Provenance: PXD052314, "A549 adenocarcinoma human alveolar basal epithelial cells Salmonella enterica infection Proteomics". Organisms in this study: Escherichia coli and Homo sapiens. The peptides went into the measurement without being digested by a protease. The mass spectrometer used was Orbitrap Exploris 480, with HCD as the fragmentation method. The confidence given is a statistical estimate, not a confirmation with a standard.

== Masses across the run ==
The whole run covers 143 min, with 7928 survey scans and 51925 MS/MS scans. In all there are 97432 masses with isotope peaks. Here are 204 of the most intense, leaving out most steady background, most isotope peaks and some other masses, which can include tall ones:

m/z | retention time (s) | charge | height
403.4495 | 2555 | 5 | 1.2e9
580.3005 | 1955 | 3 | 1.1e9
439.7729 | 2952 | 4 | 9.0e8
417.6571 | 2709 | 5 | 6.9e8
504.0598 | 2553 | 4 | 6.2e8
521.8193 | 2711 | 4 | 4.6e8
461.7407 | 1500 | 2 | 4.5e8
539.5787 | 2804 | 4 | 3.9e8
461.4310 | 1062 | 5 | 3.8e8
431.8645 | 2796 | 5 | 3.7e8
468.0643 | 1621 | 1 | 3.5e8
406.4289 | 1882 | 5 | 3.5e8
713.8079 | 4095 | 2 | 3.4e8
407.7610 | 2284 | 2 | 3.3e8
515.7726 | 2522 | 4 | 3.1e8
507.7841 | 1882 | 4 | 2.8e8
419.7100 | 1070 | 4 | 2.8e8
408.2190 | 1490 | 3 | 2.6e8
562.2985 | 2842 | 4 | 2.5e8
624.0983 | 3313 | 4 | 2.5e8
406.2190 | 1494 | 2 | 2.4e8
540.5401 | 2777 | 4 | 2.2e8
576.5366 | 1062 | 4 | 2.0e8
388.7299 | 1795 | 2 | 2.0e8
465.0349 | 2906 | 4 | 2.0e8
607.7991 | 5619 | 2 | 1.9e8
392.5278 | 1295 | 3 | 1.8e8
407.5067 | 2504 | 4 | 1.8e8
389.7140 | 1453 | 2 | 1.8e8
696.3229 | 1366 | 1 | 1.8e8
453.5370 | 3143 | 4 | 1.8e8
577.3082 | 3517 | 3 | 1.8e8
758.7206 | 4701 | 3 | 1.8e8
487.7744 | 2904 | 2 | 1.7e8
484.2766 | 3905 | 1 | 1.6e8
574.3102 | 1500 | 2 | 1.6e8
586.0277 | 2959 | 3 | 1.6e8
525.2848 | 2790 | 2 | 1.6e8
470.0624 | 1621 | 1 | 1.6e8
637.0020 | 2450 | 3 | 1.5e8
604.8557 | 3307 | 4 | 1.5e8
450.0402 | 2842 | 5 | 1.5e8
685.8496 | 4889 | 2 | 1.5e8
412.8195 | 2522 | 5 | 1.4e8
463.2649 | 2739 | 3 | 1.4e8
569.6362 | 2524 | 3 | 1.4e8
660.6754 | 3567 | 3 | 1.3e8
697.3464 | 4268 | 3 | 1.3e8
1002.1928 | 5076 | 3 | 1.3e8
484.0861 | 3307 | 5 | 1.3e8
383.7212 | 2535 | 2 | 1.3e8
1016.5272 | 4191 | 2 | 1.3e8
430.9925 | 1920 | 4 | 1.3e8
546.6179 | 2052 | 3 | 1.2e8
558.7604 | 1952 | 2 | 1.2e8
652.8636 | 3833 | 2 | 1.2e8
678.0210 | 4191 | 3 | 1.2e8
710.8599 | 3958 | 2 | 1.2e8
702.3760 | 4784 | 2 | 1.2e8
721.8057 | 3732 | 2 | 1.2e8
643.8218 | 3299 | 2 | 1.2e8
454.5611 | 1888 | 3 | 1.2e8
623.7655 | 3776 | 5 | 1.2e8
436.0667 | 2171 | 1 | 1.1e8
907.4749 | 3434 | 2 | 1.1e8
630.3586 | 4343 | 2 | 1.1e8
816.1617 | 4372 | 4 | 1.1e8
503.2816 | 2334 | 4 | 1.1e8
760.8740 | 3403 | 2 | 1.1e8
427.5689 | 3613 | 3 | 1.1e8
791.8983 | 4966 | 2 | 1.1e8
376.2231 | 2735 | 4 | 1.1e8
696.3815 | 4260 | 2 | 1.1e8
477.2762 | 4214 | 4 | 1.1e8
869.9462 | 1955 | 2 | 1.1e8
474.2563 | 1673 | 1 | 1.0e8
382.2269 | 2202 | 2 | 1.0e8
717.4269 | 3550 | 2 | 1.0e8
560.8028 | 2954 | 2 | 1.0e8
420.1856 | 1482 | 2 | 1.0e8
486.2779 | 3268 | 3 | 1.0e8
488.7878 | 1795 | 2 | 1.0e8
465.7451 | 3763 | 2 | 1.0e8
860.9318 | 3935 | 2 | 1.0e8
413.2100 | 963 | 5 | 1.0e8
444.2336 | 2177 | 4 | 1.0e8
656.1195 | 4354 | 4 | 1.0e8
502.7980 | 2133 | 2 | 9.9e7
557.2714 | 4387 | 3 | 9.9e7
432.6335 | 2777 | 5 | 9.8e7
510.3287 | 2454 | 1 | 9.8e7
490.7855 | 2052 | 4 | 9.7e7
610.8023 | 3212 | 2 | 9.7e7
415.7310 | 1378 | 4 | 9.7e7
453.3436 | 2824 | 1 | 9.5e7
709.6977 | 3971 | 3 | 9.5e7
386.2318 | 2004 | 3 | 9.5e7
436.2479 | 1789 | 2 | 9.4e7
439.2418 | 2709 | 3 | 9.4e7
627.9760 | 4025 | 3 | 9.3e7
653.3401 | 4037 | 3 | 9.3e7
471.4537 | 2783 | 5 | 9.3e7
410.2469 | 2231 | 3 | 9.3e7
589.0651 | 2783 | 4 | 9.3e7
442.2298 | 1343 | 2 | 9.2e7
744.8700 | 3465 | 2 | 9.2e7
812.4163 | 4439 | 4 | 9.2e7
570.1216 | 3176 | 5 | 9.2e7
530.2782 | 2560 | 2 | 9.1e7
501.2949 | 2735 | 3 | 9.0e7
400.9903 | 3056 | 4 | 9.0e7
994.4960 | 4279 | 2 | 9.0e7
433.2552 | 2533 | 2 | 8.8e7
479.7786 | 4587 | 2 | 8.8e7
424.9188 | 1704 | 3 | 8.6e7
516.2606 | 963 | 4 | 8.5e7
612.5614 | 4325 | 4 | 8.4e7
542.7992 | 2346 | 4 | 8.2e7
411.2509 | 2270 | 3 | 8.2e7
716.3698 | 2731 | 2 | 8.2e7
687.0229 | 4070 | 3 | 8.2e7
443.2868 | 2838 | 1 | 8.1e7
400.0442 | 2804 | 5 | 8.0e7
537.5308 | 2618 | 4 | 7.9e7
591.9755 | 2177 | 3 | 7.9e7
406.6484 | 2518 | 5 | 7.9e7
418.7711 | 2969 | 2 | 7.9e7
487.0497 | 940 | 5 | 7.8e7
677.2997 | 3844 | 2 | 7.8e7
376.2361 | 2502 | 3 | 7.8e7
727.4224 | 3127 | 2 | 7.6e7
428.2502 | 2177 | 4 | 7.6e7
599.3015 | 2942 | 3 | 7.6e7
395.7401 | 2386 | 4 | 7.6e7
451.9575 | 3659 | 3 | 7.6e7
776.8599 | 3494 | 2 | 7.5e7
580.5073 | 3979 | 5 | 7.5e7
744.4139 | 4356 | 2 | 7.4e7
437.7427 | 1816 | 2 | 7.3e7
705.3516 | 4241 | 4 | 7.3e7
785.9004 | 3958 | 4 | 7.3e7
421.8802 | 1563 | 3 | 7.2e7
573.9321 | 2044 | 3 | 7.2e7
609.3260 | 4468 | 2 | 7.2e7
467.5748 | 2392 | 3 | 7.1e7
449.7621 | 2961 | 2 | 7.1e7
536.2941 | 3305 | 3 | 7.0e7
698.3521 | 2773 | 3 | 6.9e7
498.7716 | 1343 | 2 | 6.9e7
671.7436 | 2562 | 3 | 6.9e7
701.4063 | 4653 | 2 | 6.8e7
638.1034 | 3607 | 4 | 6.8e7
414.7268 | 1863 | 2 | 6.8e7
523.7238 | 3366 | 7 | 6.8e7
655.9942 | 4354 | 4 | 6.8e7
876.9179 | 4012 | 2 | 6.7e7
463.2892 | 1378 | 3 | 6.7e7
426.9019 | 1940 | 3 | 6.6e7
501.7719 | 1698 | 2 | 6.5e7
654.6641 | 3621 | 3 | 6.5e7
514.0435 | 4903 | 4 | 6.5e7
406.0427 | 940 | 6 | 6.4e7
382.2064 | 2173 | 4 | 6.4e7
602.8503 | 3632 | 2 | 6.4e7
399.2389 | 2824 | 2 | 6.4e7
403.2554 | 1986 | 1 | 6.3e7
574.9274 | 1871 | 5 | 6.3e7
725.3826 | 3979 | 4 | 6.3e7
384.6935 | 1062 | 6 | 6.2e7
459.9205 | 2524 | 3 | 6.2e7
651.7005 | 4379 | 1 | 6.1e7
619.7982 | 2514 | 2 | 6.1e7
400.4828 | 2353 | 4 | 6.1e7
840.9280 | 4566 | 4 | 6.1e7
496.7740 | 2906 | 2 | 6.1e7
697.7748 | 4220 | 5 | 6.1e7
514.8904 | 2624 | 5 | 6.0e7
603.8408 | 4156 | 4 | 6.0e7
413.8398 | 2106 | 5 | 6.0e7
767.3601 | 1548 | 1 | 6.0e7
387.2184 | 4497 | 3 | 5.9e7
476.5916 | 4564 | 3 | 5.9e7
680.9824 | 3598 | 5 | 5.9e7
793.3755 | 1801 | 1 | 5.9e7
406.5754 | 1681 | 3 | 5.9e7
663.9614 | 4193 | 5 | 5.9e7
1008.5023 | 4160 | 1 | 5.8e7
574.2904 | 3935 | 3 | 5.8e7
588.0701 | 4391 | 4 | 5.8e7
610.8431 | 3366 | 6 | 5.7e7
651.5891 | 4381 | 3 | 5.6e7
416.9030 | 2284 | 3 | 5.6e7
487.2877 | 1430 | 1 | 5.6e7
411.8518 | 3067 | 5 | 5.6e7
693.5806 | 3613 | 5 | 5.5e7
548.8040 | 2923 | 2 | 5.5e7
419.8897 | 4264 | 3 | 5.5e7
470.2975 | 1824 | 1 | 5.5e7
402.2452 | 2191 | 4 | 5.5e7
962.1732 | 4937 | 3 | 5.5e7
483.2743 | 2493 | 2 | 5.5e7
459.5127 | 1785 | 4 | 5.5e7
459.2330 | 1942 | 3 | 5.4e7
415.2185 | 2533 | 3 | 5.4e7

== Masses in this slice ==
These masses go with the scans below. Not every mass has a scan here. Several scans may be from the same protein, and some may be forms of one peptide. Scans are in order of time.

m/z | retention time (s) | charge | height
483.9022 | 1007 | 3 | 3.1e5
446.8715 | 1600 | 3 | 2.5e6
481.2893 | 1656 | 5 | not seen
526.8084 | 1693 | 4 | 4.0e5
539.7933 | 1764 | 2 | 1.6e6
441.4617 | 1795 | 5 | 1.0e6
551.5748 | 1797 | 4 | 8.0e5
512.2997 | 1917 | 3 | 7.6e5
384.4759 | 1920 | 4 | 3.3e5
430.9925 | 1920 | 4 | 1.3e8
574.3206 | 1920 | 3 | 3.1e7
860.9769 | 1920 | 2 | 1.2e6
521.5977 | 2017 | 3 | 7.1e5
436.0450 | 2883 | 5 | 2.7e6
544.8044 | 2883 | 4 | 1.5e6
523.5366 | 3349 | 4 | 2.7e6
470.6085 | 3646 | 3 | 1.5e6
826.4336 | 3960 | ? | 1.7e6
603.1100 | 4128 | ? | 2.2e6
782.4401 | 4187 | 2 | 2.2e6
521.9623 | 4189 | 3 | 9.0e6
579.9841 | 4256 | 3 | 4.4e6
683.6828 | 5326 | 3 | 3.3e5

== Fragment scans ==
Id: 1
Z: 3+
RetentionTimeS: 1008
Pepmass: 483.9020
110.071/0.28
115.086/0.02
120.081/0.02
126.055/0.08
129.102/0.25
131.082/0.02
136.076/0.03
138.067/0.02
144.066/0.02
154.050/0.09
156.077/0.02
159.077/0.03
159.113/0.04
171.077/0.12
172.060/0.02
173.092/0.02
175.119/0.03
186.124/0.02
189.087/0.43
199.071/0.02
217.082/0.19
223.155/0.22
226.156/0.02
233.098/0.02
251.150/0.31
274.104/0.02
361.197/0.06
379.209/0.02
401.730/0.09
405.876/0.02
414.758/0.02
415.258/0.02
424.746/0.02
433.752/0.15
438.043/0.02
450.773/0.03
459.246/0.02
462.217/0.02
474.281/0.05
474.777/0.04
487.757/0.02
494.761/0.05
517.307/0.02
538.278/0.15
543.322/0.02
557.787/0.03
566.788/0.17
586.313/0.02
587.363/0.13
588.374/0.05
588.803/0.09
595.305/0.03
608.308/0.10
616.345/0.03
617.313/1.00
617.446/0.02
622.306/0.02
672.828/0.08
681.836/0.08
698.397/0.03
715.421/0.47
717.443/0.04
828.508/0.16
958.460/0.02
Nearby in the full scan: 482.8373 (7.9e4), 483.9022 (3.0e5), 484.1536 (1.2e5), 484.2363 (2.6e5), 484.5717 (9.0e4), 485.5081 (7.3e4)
Plausible peptides:
1) SEGTSADREIQRT [high, 99%]
Source protein: 26S proteasome regulatory subunit 10B (PSMC6, P62333)
Annotation:
517.307  y4
401.730  y6(2+)
459.246  y7(2+)
494.761  y8(2+)
538.278  y9(2+)
588.803  y10(2+)
617.313  y11(2+)
681.836  y12(2+)
217.082  b2
274.104  b3
608.308  y11-H2O(2+)
672.828  y12-H2O(2+)
199.071  b2-H2O
189.087  a2
131.082  internal GT-CO
159.077  internal GT

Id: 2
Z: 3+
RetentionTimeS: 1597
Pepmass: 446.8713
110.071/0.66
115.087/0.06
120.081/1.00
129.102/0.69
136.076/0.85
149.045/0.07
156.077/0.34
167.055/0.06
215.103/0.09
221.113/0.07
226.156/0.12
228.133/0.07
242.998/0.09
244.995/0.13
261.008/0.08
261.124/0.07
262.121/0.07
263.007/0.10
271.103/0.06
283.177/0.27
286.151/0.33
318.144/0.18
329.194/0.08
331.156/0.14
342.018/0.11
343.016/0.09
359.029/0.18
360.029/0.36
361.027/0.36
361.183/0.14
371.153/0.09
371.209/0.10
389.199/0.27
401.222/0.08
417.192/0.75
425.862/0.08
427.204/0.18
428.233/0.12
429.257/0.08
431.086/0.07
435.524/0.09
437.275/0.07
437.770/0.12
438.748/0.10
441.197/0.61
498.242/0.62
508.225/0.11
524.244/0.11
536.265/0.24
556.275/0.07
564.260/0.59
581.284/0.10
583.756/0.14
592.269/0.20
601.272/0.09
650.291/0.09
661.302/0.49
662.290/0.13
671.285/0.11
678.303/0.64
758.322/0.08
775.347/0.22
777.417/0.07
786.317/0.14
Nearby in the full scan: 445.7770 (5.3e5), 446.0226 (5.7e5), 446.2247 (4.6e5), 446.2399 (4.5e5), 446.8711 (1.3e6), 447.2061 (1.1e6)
Plausible peptides:
1) REMFNYARDH [high, 99%]
Source protein: 26S proteasome regulatory subunit 10B (PSMC6, P62333)
Annotation:
156.077  y1
271.103  y2
427.204  y3
498.242  y4
661.302  y5
331.156  y5(2+)
775.347  y6
286.151  b2
417.192  b3
564.260  b4
678.303  b5
592.269  b9(2+)
758.322  y6-NH3
583.756  b9-NH3(2+)
389.199  a3
536.265  a4
441.197  p-NH3(3+)
110.071  imm. H
120.081  imm. F
136.076  imm. Y

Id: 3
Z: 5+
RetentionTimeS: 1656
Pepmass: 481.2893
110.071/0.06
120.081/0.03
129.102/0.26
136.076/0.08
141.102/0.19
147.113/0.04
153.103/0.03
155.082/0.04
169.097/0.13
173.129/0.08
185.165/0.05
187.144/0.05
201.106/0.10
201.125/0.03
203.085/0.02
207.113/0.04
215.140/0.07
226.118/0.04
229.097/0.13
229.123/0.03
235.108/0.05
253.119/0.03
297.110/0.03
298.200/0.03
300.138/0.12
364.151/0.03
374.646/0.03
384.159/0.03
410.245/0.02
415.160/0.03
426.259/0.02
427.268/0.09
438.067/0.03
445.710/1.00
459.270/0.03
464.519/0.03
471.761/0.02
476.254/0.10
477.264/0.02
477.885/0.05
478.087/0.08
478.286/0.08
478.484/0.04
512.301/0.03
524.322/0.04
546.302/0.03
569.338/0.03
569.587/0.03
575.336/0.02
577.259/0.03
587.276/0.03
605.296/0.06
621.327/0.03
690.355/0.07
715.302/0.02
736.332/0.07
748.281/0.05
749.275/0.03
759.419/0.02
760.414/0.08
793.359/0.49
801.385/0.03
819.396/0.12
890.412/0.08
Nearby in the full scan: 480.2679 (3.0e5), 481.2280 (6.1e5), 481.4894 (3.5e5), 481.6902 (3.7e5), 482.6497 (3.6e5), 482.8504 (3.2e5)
Plausible peptides:
1) KAVRKVADSKKLESKLDYKPV [low, 60%]
2) something else [low, 40%]
Source protein: 26S proteasome regulatory subunit 10B (PSMC6, P62333), if the peptide is right
Annotation:
215.140  y2
621.327  y5
512.301  y13(3+)
478.286  b9(2+)
759.419  y13-NH3(2+)
141.102  b3-H2O(2+)
426.259  b8-NH3(2+)
477.885  p-NH3(5+)
136.076  imm. Y
478.087  p-NH3(5+) 13C
Apparently also in the isolation window: APGMEPTMK, 2+, precursor 481.23. Ions: y1 147.113, b2 169.097, b3 226.118, y4 476.254, y5 605.296, y6 736.332, y7 793.359, y8 890.412

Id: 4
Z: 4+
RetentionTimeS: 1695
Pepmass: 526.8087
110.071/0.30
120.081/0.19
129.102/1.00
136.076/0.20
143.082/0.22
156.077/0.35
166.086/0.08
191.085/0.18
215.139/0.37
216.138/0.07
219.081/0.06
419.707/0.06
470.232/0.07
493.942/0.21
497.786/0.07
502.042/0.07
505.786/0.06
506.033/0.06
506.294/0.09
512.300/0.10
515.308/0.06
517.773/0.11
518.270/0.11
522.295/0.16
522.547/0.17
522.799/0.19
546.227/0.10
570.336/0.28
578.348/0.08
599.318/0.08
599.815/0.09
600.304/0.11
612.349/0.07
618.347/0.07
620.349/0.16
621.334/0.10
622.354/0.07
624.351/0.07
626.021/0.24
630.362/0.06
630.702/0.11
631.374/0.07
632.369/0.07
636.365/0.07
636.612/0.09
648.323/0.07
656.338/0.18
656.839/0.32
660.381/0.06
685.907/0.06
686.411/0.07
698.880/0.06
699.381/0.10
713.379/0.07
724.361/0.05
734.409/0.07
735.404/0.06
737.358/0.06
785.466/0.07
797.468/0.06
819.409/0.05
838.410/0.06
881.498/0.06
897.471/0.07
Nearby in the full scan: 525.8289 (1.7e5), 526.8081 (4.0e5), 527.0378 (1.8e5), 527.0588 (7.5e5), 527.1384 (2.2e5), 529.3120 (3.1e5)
Plausible peptides:
1) RKVADSKKLESKLDYKPV [fairly high, 90%]
Source protein: 26S proteasome regulatory subunit 10B (PSMC6, P62333)
Annotation:
215.139  y2
506.294  y4
621.334  y5
734.409  y6
660.381  y11(2+)
512.300  y13(3+)
570.336  b5
785.466  b7
578.348  b10(2+)
685.907  b12(2+)
881.498  b15(2+)
630.702  b16(3+)
522.547  p-NH3(4+)
136.076  imm. Y
522.799  p-NH3(4+) 13C
686.411  b12(2+) 13C

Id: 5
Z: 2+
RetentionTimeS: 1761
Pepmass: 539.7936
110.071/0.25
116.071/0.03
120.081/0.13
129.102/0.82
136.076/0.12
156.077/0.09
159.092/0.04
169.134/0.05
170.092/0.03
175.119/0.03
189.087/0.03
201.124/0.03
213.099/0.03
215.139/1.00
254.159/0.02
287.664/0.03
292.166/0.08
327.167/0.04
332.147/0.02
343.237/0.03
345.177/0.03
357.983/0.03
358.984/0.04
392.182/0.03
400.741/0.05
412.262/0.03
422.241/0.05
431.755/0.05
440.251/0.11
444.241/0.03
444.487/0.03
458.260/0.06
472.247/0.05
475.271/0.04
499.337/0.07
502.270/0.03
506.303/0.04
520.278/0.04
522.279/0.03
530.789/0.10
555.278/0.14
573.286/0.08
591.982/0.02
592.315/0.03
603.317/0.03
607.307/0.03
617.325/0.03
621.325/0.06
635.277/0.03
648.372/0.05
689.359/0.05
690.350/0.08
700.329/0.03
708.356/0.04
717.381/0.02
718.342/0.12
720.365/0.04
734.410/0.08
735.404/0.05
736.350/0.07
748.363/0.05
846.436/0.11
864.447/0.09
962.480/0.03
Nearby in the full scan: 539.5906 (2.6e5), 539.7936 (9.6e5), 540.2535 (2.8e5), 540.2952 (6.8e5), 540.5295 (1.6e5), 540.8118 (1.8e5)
Compared with scan 4, the neutral mass is about 1025.63 Da lighter. The peaks in common include scan 4's y2, y4, y5 and y6.
Plausible peptides:
1) ESKLDYKPV [high, 99%]
Source protein: 26S proteasome regulatory subunit 10B (PSMC6, P62333)
Annotation:
215.139  y2
343.237  y3
506.303  y4
621.325  y5
734.410  y6
431.755  y7(2+)
475.271  y8(2+)
345.177  b3
458.260  b4
573.286  b5
736.350  b6
864.447  b7
603.317  y5-H2O
717.381  y6-NH3
327.167  b3-H2O
440.251  b4-H2O
555.278  b5-H2O
718.342  b6-H2O
846.436  b7-H2O
472.247  b8-H2O(2+)
189.087  a2
708.356  a6
530.789  p-H2O(2+)
292.166  internal YK
392.182  internal LDY
520.278  internal KLDY
136.076  imm. Y

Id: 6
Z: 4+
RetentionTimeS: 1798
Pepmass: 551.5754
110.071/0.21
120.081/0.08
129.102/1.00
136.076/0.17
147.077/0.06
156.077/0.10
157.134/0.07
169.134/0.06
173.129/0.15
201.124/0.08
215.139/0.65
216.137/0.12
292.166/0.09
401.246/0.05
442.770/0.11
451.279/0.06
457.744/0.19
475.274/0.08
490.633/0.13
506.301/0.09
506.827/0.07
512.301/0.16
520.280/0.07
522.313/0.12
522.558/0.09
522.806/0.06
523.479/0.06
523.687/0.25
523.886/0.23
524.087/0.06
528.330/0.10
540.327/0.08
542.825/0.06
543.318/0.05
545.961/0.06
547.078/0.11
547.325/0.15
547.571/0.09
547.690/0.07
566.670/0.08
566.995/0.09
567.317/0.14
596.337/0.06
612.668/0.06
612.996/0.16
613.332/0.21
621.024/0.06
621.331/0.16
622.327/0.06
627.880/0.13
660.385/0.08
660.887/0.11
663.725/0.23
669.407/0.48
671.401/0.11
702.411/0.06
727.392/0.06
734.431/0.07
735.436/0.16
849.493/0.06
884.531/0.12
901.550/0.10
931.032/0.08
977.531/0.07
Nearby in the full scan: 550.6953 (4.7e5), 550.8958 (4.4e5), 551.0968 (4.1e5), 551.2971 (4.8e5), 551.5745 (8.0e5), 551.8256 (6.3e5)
Compared with scan 4, this peptide measures about 99.07 Da heavier. Recurring here: that scan's y2, y4, y5, y11(2+) and y13(3+). Moved by the same mass, divided by the ion's charge: scan 4's b5 to 669.407 (b6 here), b7 to 884.531 (b8 here), b10(2+) to 627.880 (b11(2+) here), b12(2+) to 735.436 (b13(2+) here), b15(2+) to 931.032 (b16(2+) here).
Plausible peptides:
1) VRKVADSKKLESKLDYKPV [high, 99%]
Source protein: 26S proteasome regulatory subunit 10B (PSMC6, P62333)
Annotation:
215.139  y2
506.301  y4
621.331  y5
475.274  y8(2+)
596.337  y10(2+)
660.385  y11(2+)
512.301  y13(3+)
669.407  b6
884.531  b8
442.770  b8(2+)
627.880  b11(2+)
671.401  b12(2+)
735.436  b13(2+)
490.633  b13(3+)
528.330  b14(3+)
849.493  b15(2+)
566.670  b15(3+)
931.032  b16(2+)
621.024  b16(3+)
663.725  b17(3+)
547.078  p-H2O(4+)
547.325  p-NH3(4+)
216.137  internal SK
292.166  internal YK
520.280  internal KLDY
136.076  imm. Y
547.571  p-NH3(4+) 13C
660.887  y11(2+) 13C

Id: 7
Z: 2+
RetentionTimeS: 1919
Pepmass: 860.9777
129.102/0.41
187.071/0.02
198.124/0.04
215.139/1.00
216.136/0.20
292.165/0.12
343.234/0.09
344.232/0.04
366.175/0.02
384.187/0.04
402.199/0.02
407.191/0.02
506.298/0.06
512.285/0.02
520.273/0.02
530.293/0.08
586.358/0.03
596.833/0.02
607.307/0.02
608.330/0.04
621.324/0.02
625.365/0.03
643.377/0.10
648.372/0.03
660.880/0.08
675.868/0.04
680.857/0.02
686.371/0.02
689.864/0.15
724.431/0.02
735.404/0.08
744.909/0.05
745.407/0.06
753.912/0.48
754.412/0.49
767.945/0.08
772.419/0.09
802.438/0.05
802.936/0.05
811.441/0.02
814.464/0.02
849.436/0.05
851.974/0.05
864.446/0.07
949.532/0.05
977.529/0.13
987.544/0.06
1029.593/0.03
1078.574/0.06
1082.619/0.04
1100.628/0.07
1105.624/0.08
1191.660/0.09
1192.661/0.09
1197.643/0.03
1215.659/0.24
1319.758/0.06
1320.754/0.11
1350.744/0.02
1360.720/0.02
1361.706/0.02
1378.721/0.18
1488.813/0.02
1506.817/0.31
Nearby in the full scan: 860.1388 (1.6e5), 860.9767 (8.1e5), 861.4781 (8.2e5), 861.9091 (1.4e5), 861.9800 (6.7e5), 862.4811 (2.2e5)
Against scan 4, the neutral mass is about 383.26 Da lighter. Shared peaks include that scan's y2, y4 and y5. Moved by the same mass, divided by the ion's charge: scan 4's b5 to 187.071 (b2 here), b7 to 402.199 (b4 here), b15(2+) to 689.864 (b12(2+) here).
Plausible peptides:
1) ADSKKLESKLDYKPV [high, 99%]
Source protein: 26S proteasome regulatory subunit 10B (PSMC6, P62333)
Annotation:
215.139  y2
343.234  y3
506.298  y4
621.324  y5
949.532  y8
1078.574  y9
1191.660  y10
1319.758  y11
724.431  y12(2+)
767.945  y13(2+)
187.071  b2
402.199  b4
530.293  b5
643.377  b6
772.419  b7
987.544  b9
1100.628  b10
1215.659  b11
608.330  b11(2+)
1378.721  b12
689.864  b12(2+)
1506.817  b13
753.912  b13(2+)
802.438  b14(2+)
384.187  b4-H2O
512.285  b5-H2O
625.365  b6-H2O
754.412  b7-H2O
1082.619  b10-H2O
1197.643  b11-H2O
1360.720  b12-H2O
1361.706  b12-NH3
680.857  b12-H2O(2+)
1488.813  b13-H2O
744.909  b13-H2O(2+)
851.974  p-H2O(2+)
198.124  internal SK-H2O
216.136  internal SK
292.165  internal YK
407.191  internal DYK
520.273  internal KLDY
745.407  b13-H2O(2+) 13C
802.936  b14(2+) 13C
1192.661  y10 13C

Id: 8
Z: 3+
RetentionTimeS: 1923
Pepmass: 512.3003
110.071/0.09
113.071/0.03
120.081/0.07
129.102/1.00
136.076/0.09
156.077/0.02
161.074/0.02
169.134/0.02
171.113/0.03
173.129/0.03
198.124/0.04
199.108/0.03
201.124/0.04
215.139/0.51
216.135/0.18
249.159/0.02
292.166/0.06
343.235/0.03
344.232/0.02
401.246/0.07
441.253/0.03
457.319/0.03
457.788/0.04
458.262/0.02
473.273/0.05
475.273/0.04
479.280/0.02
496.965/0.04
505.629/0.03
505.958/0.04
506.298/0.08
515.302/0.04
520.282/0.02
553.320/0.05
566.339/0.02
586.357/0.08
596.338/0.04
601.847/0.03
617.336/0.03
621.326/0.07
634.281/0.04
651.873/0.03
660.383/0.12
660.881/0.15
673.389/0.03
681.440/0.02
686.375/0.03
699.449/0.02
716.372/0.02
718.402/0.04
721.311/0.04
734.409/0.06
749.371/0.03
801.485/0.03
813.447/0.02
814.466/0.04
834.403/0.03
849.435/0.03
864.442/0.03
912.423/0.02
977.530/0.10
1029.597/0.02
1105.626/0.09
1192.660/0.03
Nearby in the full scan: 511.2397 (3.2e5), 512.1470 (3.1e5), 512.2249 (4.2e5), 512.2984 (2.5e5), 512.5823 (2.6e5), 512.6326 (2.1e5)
Compared with scan 7, the neutral mass is about 186.06 Da lighter. Shared peaks include that scan's y2, y3, y4 and y5. Shifted by that mass: scan 7's b4 to 216.135 (b2 here), b5 to 344.232 (b3 here), b6 to 457.319 (b4 here), b7 to 586.357 (b5 here), b9 to 801.485 (b7 here).
Plausible peptides:
1) SKKLESKLDYKPV [high, 99%]
Source protein: 26S proteasome regulatory subunit 10B (PSMC6, P62333)
Annotation:
215.139  y2
343.235  y3
506.298  y4
621.326  y5
734.409  y6
475.273  y8(2+)
596.338  y10(2+)
660.383  y11(2+)
216.135  b2
344.232  b3
457.319  b4
586.357  b5
673.389  b6
801.485  b7
401.246  b7(2+)
457.788  b8(2+)
1029.597  b9
515.302  b9(2+)
1192.660  b10
660.881  b11(2+)
198.124  b2-H2O
199.108  b2-NH3
651.873  b11-H2O(2+)
292.166  internal YK
458.262  internal KLES
520.282  internal KLDY
136.076  imm. Y

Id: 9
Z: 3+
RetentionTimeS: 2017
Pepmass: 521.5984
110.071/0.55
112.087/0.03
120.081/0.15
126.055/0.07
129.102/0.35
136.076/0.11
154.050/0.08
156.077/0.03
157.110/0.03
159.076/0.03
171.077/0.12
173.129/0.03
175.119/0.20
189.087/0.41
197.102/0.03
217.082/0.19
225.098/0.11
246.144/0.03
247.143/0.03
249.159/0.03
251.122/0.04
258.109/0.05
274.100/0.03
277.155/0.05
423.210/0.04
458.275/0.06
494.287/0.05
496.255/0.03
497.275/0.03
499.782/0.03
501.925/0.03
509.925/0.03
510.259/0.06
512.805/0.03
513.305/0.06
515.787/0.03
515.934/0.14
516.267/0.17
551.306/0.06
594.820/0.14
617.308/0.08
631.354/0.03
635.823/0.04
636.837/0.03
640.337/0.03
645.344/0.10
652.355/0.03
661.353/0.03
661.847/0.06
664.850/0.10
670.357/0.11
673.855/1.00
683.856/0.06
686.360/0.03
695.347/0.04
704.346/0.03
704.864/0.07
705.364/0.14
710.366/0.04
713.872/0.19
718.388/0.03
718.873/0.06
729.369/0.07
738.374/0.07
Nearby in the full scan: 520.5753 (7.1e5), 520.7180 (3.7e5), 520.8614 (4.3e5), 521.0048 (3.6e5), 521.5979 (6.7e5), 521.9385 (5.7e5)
Compared with scan 1, the neutral mass is about 113.09 Da heavier. The peaks in common include scan 1's b2 and b3. Moved by the same mass, divided by the ion's charge: scan 1's y6(2+) to 458.275 (y7(2+) here), y7(2+) to 515.787 (y8(2+) here), y8(2+) to 551.306 (y9(2+) here), y9(2+) to 594.820 (y10(2+) here), y10(2+) to 645.344 (y11(2+) here).
Plausible peptides:
1) SEGTSADREIQRTL [high, 99%]
Source protein: 26S proteasome regulatory subunit 10B (PSMC6, P62333)
Annotation:
458.275  y7(2+)
515.787  y8(2+)
551.306  y9(2+)
594.820  y10(2+)
645.344  y11(2+)
673.855  y12(2+)
738.374  y13(2+)
217.082  b2
274.100  b3
636.837  y11-NH3(2+)
664.850  y12-H2O(2+)
729.369  y13-H2O(2+)
189.087  a2
112.087  imm. R-NH3

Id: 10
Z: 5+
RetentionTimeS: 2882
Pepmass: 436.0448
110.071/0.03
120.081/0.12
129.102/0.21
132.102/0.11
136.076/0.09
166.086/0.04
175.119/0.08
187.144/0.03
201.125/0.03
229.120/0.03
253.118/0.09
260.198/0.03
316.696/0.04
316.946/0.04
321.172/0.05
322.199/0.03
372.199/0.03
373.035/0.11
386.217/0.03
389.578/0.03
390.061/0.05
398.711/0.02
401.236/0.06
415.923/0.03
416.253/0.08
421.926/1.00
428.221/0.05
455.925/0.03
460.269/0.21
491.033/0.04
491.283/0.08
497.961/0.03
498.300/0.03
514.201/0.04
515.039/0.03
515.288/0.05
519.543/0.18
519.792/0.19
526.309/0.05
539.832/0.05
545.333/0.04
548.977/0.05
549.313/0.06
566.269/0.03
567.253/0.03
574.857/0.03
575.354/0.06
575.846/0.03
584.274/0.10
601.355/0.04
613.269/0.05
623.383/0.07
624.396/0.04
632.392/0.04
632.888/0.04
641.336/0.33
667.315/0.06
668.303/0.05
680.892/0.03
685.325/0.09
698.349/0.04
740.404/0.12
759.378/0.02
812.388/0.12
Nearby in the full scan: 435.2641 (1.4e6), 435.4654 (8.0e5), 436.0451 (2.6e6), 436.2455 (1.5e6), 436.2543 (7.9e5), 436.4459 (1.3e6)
Plausible peptides:
1) TNRPDTLDPALLRPGRLDR [fairly high, 90%]
Source protein: 26S proteasome regulatory subunit 10B (PSMC6, P62333)
Annotation:
175.119  y1
389.578  y10(3+)
632.392  y11(2+)
421.926  y11(3+)
460.269  y12(3+)
497.961  y13(3+)
372.199  b3
584.274  b5
685.325  b6
539.832  y9-NH3(2+)
574.857  y10-H2O(2+)
623.383  y11-H2O(2+)
680.892  y12-H2O(2+)
566.269  b5-H2O
567.253  b5-NH3
667.315  b6-H2O
668.303  b6-NH3
498.300  y13(3+) 13C
632.888  y11(2+) 13C

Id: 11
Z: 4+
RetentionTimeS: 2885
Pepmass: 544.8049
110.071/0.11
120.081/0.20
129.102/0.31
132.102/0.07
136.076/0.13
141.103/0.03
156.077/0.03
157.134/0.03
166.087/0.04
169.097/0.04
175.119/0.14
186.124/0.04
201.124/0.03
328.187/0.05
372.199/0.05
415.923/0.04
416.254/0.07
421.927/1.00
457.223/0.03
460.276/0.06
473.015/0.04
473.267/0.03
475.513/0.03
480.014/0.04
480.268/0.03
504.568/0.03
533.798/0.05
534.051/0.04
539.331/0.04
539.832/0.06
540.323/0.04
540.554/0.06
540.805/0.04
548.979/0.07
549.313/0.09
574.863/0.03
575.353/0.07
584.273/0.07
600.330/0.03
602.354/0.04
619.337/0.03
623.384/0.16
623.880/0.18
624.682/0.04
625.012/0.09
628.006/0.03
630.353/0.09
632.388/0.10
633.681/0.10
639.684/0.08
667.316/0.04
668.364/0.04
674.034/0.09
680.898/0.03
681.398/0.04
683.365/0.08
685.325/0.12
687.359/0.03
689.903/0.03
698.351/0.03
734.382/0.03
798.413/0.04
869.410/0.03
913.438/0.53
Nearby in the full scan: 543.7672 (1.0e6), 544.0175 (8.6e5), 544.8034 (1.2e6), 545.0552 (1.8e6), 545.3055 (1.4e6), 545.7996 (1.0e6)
Same neutral mass as scan 10, in a different charge state and at about the same time. Shared peaks include that scan's b3, b5, b6, y1, y11(2+), y11(3+) and y12(3+).
Plausible peptides:
1) TNRPDTLDPALLRPGRLDR [fairly high, 90%]
Source protein: 26S proteasome regulatory subunit 10B (PSMC6, P62333)
Annotation:
175.119  y1
632.388  y11(2+)
421.927  y11(3+)
689.903  y12(2+)
460.276  y12(3+)
372.199  b3
584.273  b5
685.325  b6
798.413  b7
913.438  b8
457.223  b8(2+)
539.331  y9-H2O(2+)
539.832  y9-NH3(2+)
574.863  y10-H2O(2+)
575.353  y10-NH3(2+)
623.384  y11-H2O(2+)
623.880  y11-NH3(2+)
680.898  y12-H2O(2+)
667.316  b6-H2O
540.554  p-NH3(4+)
141.103  internal PA-CO
169.097  internal PA
540.805  p-NH3(4+) 13C
681.398  y12-H2O(2+) 13C

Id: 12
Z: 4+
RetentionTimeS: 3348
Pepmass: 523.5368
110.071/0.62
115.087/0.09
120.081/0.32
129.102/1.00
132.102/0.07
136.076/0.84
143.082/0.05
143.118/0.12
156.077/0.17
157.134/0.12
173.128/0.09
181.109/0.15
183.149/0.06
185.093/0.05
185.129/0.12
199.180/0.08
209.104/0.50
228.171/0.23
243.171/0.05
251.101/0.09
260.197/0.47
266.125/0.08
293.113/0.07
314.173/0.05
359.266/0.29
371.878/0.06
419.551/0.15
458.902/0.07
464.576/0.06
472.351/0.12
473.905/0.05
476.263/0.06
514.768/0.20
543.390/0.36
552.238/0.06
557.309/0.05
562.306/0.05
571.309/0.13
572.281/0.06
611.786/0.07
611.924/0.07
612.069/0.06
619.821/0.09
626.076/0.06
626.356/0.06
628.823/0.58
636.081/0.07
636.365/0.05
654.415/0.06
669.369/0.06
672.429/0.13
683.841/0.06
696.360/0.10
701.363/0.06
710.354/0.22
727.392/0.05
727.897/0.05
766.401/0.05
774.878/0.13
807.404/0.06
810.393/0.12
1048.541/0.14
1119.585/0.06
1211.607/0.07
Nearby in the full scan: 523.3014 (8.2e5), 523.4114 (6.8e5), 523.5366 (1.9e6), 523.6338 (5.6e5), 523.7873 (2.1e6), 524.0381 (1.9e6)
Plausible peptides:
1) HAGPITKHGEIDYEAIVKL [high, 99%]
Source protein: 26S proteasome regulatory subunit 10B (PSMC6, P62333)
Annotation:
132.102  y1
260.197  y2
359.266  y3
472.351  y4
543.390  y5
672.429  y6
209.104  b2
266.125  b3
476.263  b5
514.768  b10(2+)
571.309  b11(2+)
628.823  b12(2+)
419.551  b12(3+)
710.354  b13(2+)
473.905  b13(3+)
774.878  b14(2+)
810.393  b15(2+)
243.171  y2-NH3
654.415  y6-H2O
562.306  b11-H2O(2+)
619.821  b12-H2O(2+)
181.109  a2
157.134  internal AI-CO
185.129  internal AI
228.171  internal VK
293.113  internal YE
314.173  internal EAI
110.071  imm. H
136.076  imm. Y

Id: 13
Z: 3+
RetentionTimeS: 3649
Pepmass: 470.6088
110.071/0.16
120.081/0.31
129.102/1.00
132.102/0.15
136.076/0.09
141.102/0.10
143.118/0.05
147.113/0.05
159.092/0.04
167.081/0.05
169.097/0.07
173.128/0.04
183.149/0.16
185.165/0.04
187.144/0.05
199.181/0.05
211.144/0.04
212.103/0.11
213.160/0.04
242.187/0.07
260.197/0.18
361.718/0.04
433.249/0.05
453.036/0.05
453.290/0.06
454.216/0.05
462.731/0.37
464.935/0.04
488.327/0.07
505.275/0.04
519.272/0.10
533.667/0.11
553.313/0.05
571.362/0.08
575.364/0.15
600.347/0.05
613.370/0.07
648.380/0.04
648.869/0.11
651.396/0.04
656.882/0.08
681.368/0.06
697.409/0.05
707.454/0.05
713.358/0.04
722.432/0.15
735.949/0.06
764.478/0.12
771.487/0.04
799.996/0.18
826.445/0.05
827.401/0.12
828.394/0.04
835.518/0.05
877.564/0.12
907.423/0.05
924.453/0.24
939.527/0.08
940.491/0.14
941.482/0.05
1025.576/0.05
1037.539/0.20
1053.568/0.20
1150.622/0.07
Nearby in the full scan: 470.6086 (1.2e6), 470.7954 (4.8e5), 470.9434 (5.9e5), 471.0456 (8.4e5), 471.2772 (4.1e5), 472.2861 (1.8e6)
Plausible peptides:
1) PNEQARLDILKI [high, 98%]
Source protein: 26S proteasome regulatory subunit 10B (PSMC6, P62333)
Annotation:
132.102  y1
260.197  y2
187.144  y3(2+)
656.882  y11(2+)
212.103  b2
924.453  b8
462.731  b8(2+)
1037.539  b9
519.272  b9(2+)
1150.622  b10
242.187  y2-H2O
907.423  b8-NH3
454.216  b8-NH3(2+)
464.935  p-NH3(3+)
Apparently also in the isolation window: APLGGAPRLVLLFSGKRK, 4+, precursor 470.79. Ions: y1 147.113, b2 169.097, y4 488.327, y5 575.364, y6 722.432, y7 835.518

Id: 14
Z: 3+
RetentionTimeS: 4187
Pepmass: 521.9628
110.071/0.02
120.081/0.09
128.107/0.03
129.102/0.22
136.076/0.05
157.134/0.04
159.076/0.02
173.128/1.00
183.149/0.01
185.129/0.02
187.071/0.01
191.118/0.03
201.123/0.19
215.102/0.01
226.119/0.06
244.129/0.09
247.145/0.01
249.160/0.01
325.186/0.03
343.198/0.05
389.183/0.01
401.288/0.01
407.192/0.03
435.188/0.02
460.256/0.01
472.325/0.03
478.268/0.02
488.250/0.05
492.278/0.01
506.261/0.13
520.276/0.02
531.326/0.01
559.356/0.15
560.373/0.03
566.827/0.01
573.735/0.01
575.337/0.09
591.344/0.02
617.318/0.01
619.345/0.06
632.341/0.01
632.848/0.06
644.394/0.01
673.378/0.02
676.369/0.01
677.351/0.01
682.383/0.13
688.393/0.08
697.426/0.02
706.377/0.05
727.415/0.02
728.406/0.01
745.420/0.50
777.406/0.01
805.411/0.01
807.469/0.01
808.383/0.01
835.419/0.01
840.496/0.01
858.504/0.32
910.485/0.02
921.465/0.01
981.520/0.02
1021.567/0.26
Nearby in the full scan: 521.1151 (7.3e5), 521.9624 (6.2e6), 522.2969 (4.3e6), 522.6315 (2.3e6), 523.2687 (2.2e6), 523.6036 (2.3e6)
Plausible peptides:
1) SIVDKYIGESARLI [high, 99%]
Source protein: 26S proteasome regulatory subunit 10B (PSMC6, P62333)
Annotation:
401.288  y3
472.325  y4
559.356  y5
688.393  y6
745.420  y7
858.504  y8
1021.567  y9
575.337  y10(2+)
632.848  y11(2+)
682.383  y12(2+)
201.123  b2
706.377  b6
727.415  y7-H2O
840.496  y8-H2O
566.827  y10-NH3(2+)
673.378  y12-H2O(2+)
173.128  a2
159.076  internal SA
187.071  internal GE
215.102  internal VD
244.129  internal DK
343.198  internal VDK
407.192  internal DKY
506.261  internal VDKY
520.276  internal DKYI
136.076  imm. Y

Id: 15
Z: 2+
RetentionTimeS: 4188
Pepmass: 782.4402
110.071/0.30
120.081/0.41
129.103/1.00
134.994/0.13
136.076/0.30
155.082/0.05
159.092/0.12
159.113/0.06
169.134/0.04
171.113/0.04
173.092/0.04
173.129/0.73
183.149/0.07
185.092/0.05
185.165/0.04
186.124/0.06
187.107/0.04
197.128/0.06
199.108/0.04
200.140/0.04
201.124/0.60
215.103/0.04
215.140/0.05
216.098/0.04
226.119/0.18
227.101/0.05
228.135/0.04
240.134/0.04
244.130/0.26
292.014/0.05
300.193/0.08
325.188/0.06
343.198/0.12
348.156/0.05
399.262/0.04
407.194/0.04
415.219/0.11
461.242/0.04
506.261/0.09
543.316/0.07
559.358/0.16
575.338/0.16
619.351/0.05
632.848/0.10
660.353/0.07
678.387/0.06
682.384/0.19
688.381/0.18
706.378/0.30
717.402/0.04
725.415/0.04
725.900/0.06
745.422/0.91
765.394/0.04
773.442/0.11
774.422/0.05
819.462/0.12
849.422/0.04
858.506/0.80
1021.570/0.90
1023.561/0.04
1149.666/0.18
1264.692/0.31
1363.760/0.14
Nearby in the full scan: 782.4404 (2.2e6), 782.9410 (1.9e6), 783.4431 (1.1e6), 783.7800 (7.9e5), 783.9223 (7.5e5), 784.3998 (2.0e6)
Same neutral mass as scan 14, at another charge and at about the same time. The peaks in common include that scan's b6, y5, y7, y8, y9, y10(2+), y11(2+) and y12(2+).
Plausible peptides:
1) SIVDKYIGESARLI [high, 99%]
Source protein: 26S proteasome regulatory subunit 10B (PSMC6, P62333)
Annotation:
559.358  y5
745.422  y7
858.506  y8
1021.570  y9
1149.666  y10
575.338  y10(2+)
1264.692  y11
632.848  y11(2+)
1363.760  y12
682.384  y12(2+)
201.124  b2
300.193  b3
415.219  b4
543.316  b5
706.378  b6
819.462  b7
660.353  b12(2+)
173.129  a2
678.387  a6
773.442  p-H2O(2+)
171.113  internal IG
187.107  internal VD-CO
215.103  internal VD
244.130  internal DK
343.198  internal VDK
407.194  internal DKY
506.261  internal VDKY
136.076  imm. Y

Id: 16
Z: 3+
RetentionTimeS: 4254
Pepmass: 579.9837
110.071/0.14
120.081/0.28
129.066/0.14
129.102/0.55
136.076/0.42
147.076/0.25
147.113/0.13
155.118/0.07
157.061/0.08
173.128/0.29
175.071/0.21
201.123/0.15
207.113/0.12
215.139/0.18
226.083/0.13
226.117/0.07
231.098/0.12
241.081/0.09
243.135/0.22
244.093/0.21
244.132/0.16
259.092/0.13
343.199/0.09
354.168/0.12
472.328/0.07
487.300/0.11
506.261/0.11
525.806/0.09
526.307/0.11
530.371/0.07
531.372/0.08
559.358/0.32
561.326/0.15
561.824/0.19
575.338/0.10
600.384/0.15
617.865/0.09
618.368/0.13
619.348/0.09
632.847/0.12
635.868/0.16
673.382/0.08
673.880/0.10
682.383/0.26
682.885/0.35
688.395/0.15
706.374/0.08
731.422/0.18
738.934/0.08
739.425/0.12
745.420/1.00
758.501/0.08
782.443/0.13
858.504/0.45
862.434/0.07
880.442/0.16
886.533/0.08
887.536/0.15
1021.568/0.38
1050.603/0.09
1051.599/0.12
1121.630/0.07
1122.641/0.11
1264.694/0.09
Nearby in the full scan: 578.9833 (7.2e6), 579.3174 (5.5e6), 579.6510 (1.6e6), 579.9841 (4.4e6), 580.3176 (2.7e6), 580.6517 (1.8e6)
Relative to scan 14, this peptide measures about 174.06 Da heavier. Recurring here: that scan's y5, y6, y7, y8, y9, y10(2+), y11(2+) and y12(2+). Shifted by that mass: that scan's b6 to 880.442 (b8 here).
Plausible peptides:
1) SSSIVDKYIGESARLI [high, 99%]
Source protein: 26S proteasome regulatory subunit 10B (PSMC6, P62333)
Annotation:
472.328  y4
559.358  y5
688.395  y6
745.420  y7
858.504  y8
1021.568  y9
575.338  y10(2+)
1264.694  y11
632.847  y11(2+)
682.383  y12(2+)
738.934  y13(2+)
782.443  y14(2+)
175.071  b2
880.442  b8
673.382  y12-H2O(2+)
673.880  y12-NH3(2+)
157.061  b2-H2O
244.093  b3-H2O
862.434  b8-H2O
147.076  a2
173.128  internal SI-CO
201.123  internal SI
244.132  internal DK
343.199  internal VDK
506.261  internal VDKY
136.076  imm. Y
682.885  y12(2+) 13C

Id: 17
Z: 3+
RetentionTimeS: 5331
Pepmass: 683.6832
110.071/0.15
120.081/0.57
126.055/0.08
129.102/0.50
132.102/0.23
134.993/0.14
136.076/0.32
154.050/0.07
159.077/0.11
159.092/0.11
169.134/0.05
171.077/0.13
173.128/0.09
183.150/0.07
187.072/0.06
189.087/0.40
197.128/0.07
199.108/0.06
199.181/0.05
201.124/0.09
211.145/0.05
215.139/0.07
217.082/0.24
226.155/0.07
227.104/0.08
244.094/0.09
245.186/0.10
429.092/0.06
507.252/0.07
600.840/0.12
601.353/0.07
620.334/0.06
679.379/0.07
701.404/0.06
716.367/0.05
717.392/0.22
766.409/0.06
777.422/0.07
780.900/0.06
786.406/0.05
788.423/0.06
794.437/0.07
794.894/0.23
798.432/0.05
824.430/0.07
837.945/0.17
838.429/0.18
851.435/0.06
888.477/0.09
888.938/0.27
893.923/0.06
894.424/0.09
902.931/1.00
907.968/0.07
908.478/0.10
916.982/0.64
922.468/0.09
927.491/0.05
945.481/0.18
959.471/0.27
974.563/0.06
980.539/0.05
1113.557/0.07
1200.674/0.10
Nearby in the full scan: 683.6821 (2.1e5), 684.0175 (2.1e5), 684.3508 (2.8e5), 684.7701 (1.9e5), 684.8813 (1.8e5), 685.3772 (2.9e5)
Relative to scan 9, this peptide measures about 486.25 Da heavier. Shared peaks include scan 9's b2. Moved by the same mass, divided by the ion's charge: that scan's y7(2+) to 701.404 (y11(2+) here), y9(2+) to 794.437 (y13(2+) here), y10(2+) to 837.945 (y14(2+) here), y11(2+) to 888.477 (y15(2+) here), y12(2+) to 916.982 (y16(2+) here).
Plausible peptides:
1) SEGTSADREIQRTLMELL [fairly high, 90%]
Source protein: 26S proteasome regulatory subunit 10B (PSMC6, P62333)
Annotation:
132.102  y1
245.186  y2
701.404  y11(2+)
794.437  y13(2+)
837.945  y14(2+)
888.477  y15(2+)
916.982  y16(2+)
217.082  b2
902.931  b16(2+)
959.471  b17(2+)
907.968  y16-H2O(2+)
893.923  b16-H2O(2+)
894.424  b16-NH3(2+)
189.087  a2

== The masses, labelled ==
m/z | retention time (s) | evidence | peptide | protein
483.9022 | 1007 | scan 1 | SEGTSADREIQRT | PSMC6
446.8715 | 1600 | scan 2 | REMFNYARDH | PSMC6
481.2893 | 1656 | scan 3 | KAVRKVADSKKLESKLDYKPV (uncertain) | PSMC6, if the peptide is right
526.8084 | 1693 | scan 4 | RKVADSKKLESKLDYKPV | PSMC6
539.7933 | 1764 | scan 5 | ESKLDYKPV | PSMC6
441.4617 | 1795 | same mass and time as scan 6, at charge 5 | VRKVADSKKLESKLDYKPV | PSMC6
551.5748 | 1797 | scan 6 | VRKVADSKKLESKLDYKPV | PSMC6
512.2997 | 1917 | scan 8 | SKKLESKLDYKPV | PSMC6
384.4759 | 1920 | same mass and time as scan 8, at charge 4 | SKKLESKLDYKPV | PSMC6
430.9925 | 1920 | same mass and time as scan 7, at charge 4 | ADSKKLESKLDYKPV | PSMC6
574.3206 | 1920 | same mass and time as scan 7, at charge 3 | ADSKKLESKLDYKPV | PSMC6
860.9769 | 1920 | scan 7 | ADSKKLESKLDYKPV | PSMC6
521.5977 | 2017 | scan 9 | SEGTSADREIQRTL | PSMC6
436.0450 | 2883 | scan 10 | TNRPDTLDPALLRPGRLDR | PSMC6
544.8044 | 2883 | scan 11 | TNRPDTLDPALLRPGRLDR | PSMC6
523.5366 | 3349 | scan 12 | HAGPITKHGEIDYEAIVKL | PSMC6
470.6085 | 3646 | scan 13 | PNEQARLDILKI | PSMC6
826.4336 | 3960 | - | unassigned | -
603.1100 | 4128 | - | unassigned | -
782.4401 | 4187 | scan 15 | SIVDKYIGESARLI | PSMC6
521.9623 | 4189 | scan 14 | SIVDKYIGESARLI | PSMC6
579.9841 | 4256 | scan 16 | SSSIVDKYIGESARLI | PSMC6
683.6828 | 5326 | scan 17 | SEGTSADREIQRTLMELL | PSMC6

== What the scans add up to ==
- Scans 1, 2, 4, 5, 6, 7, 8, 9, 10, 11, 12, 13, 14, 15, 16 and 17: 14 peptides of 26S proteasome regulatory subunit 10B (PSMC6, P62333). These scans cover residues 200-225, 244-261, 279-297, 304-334 and 371-389 of its 389 residues. Scan 3 may belong here too.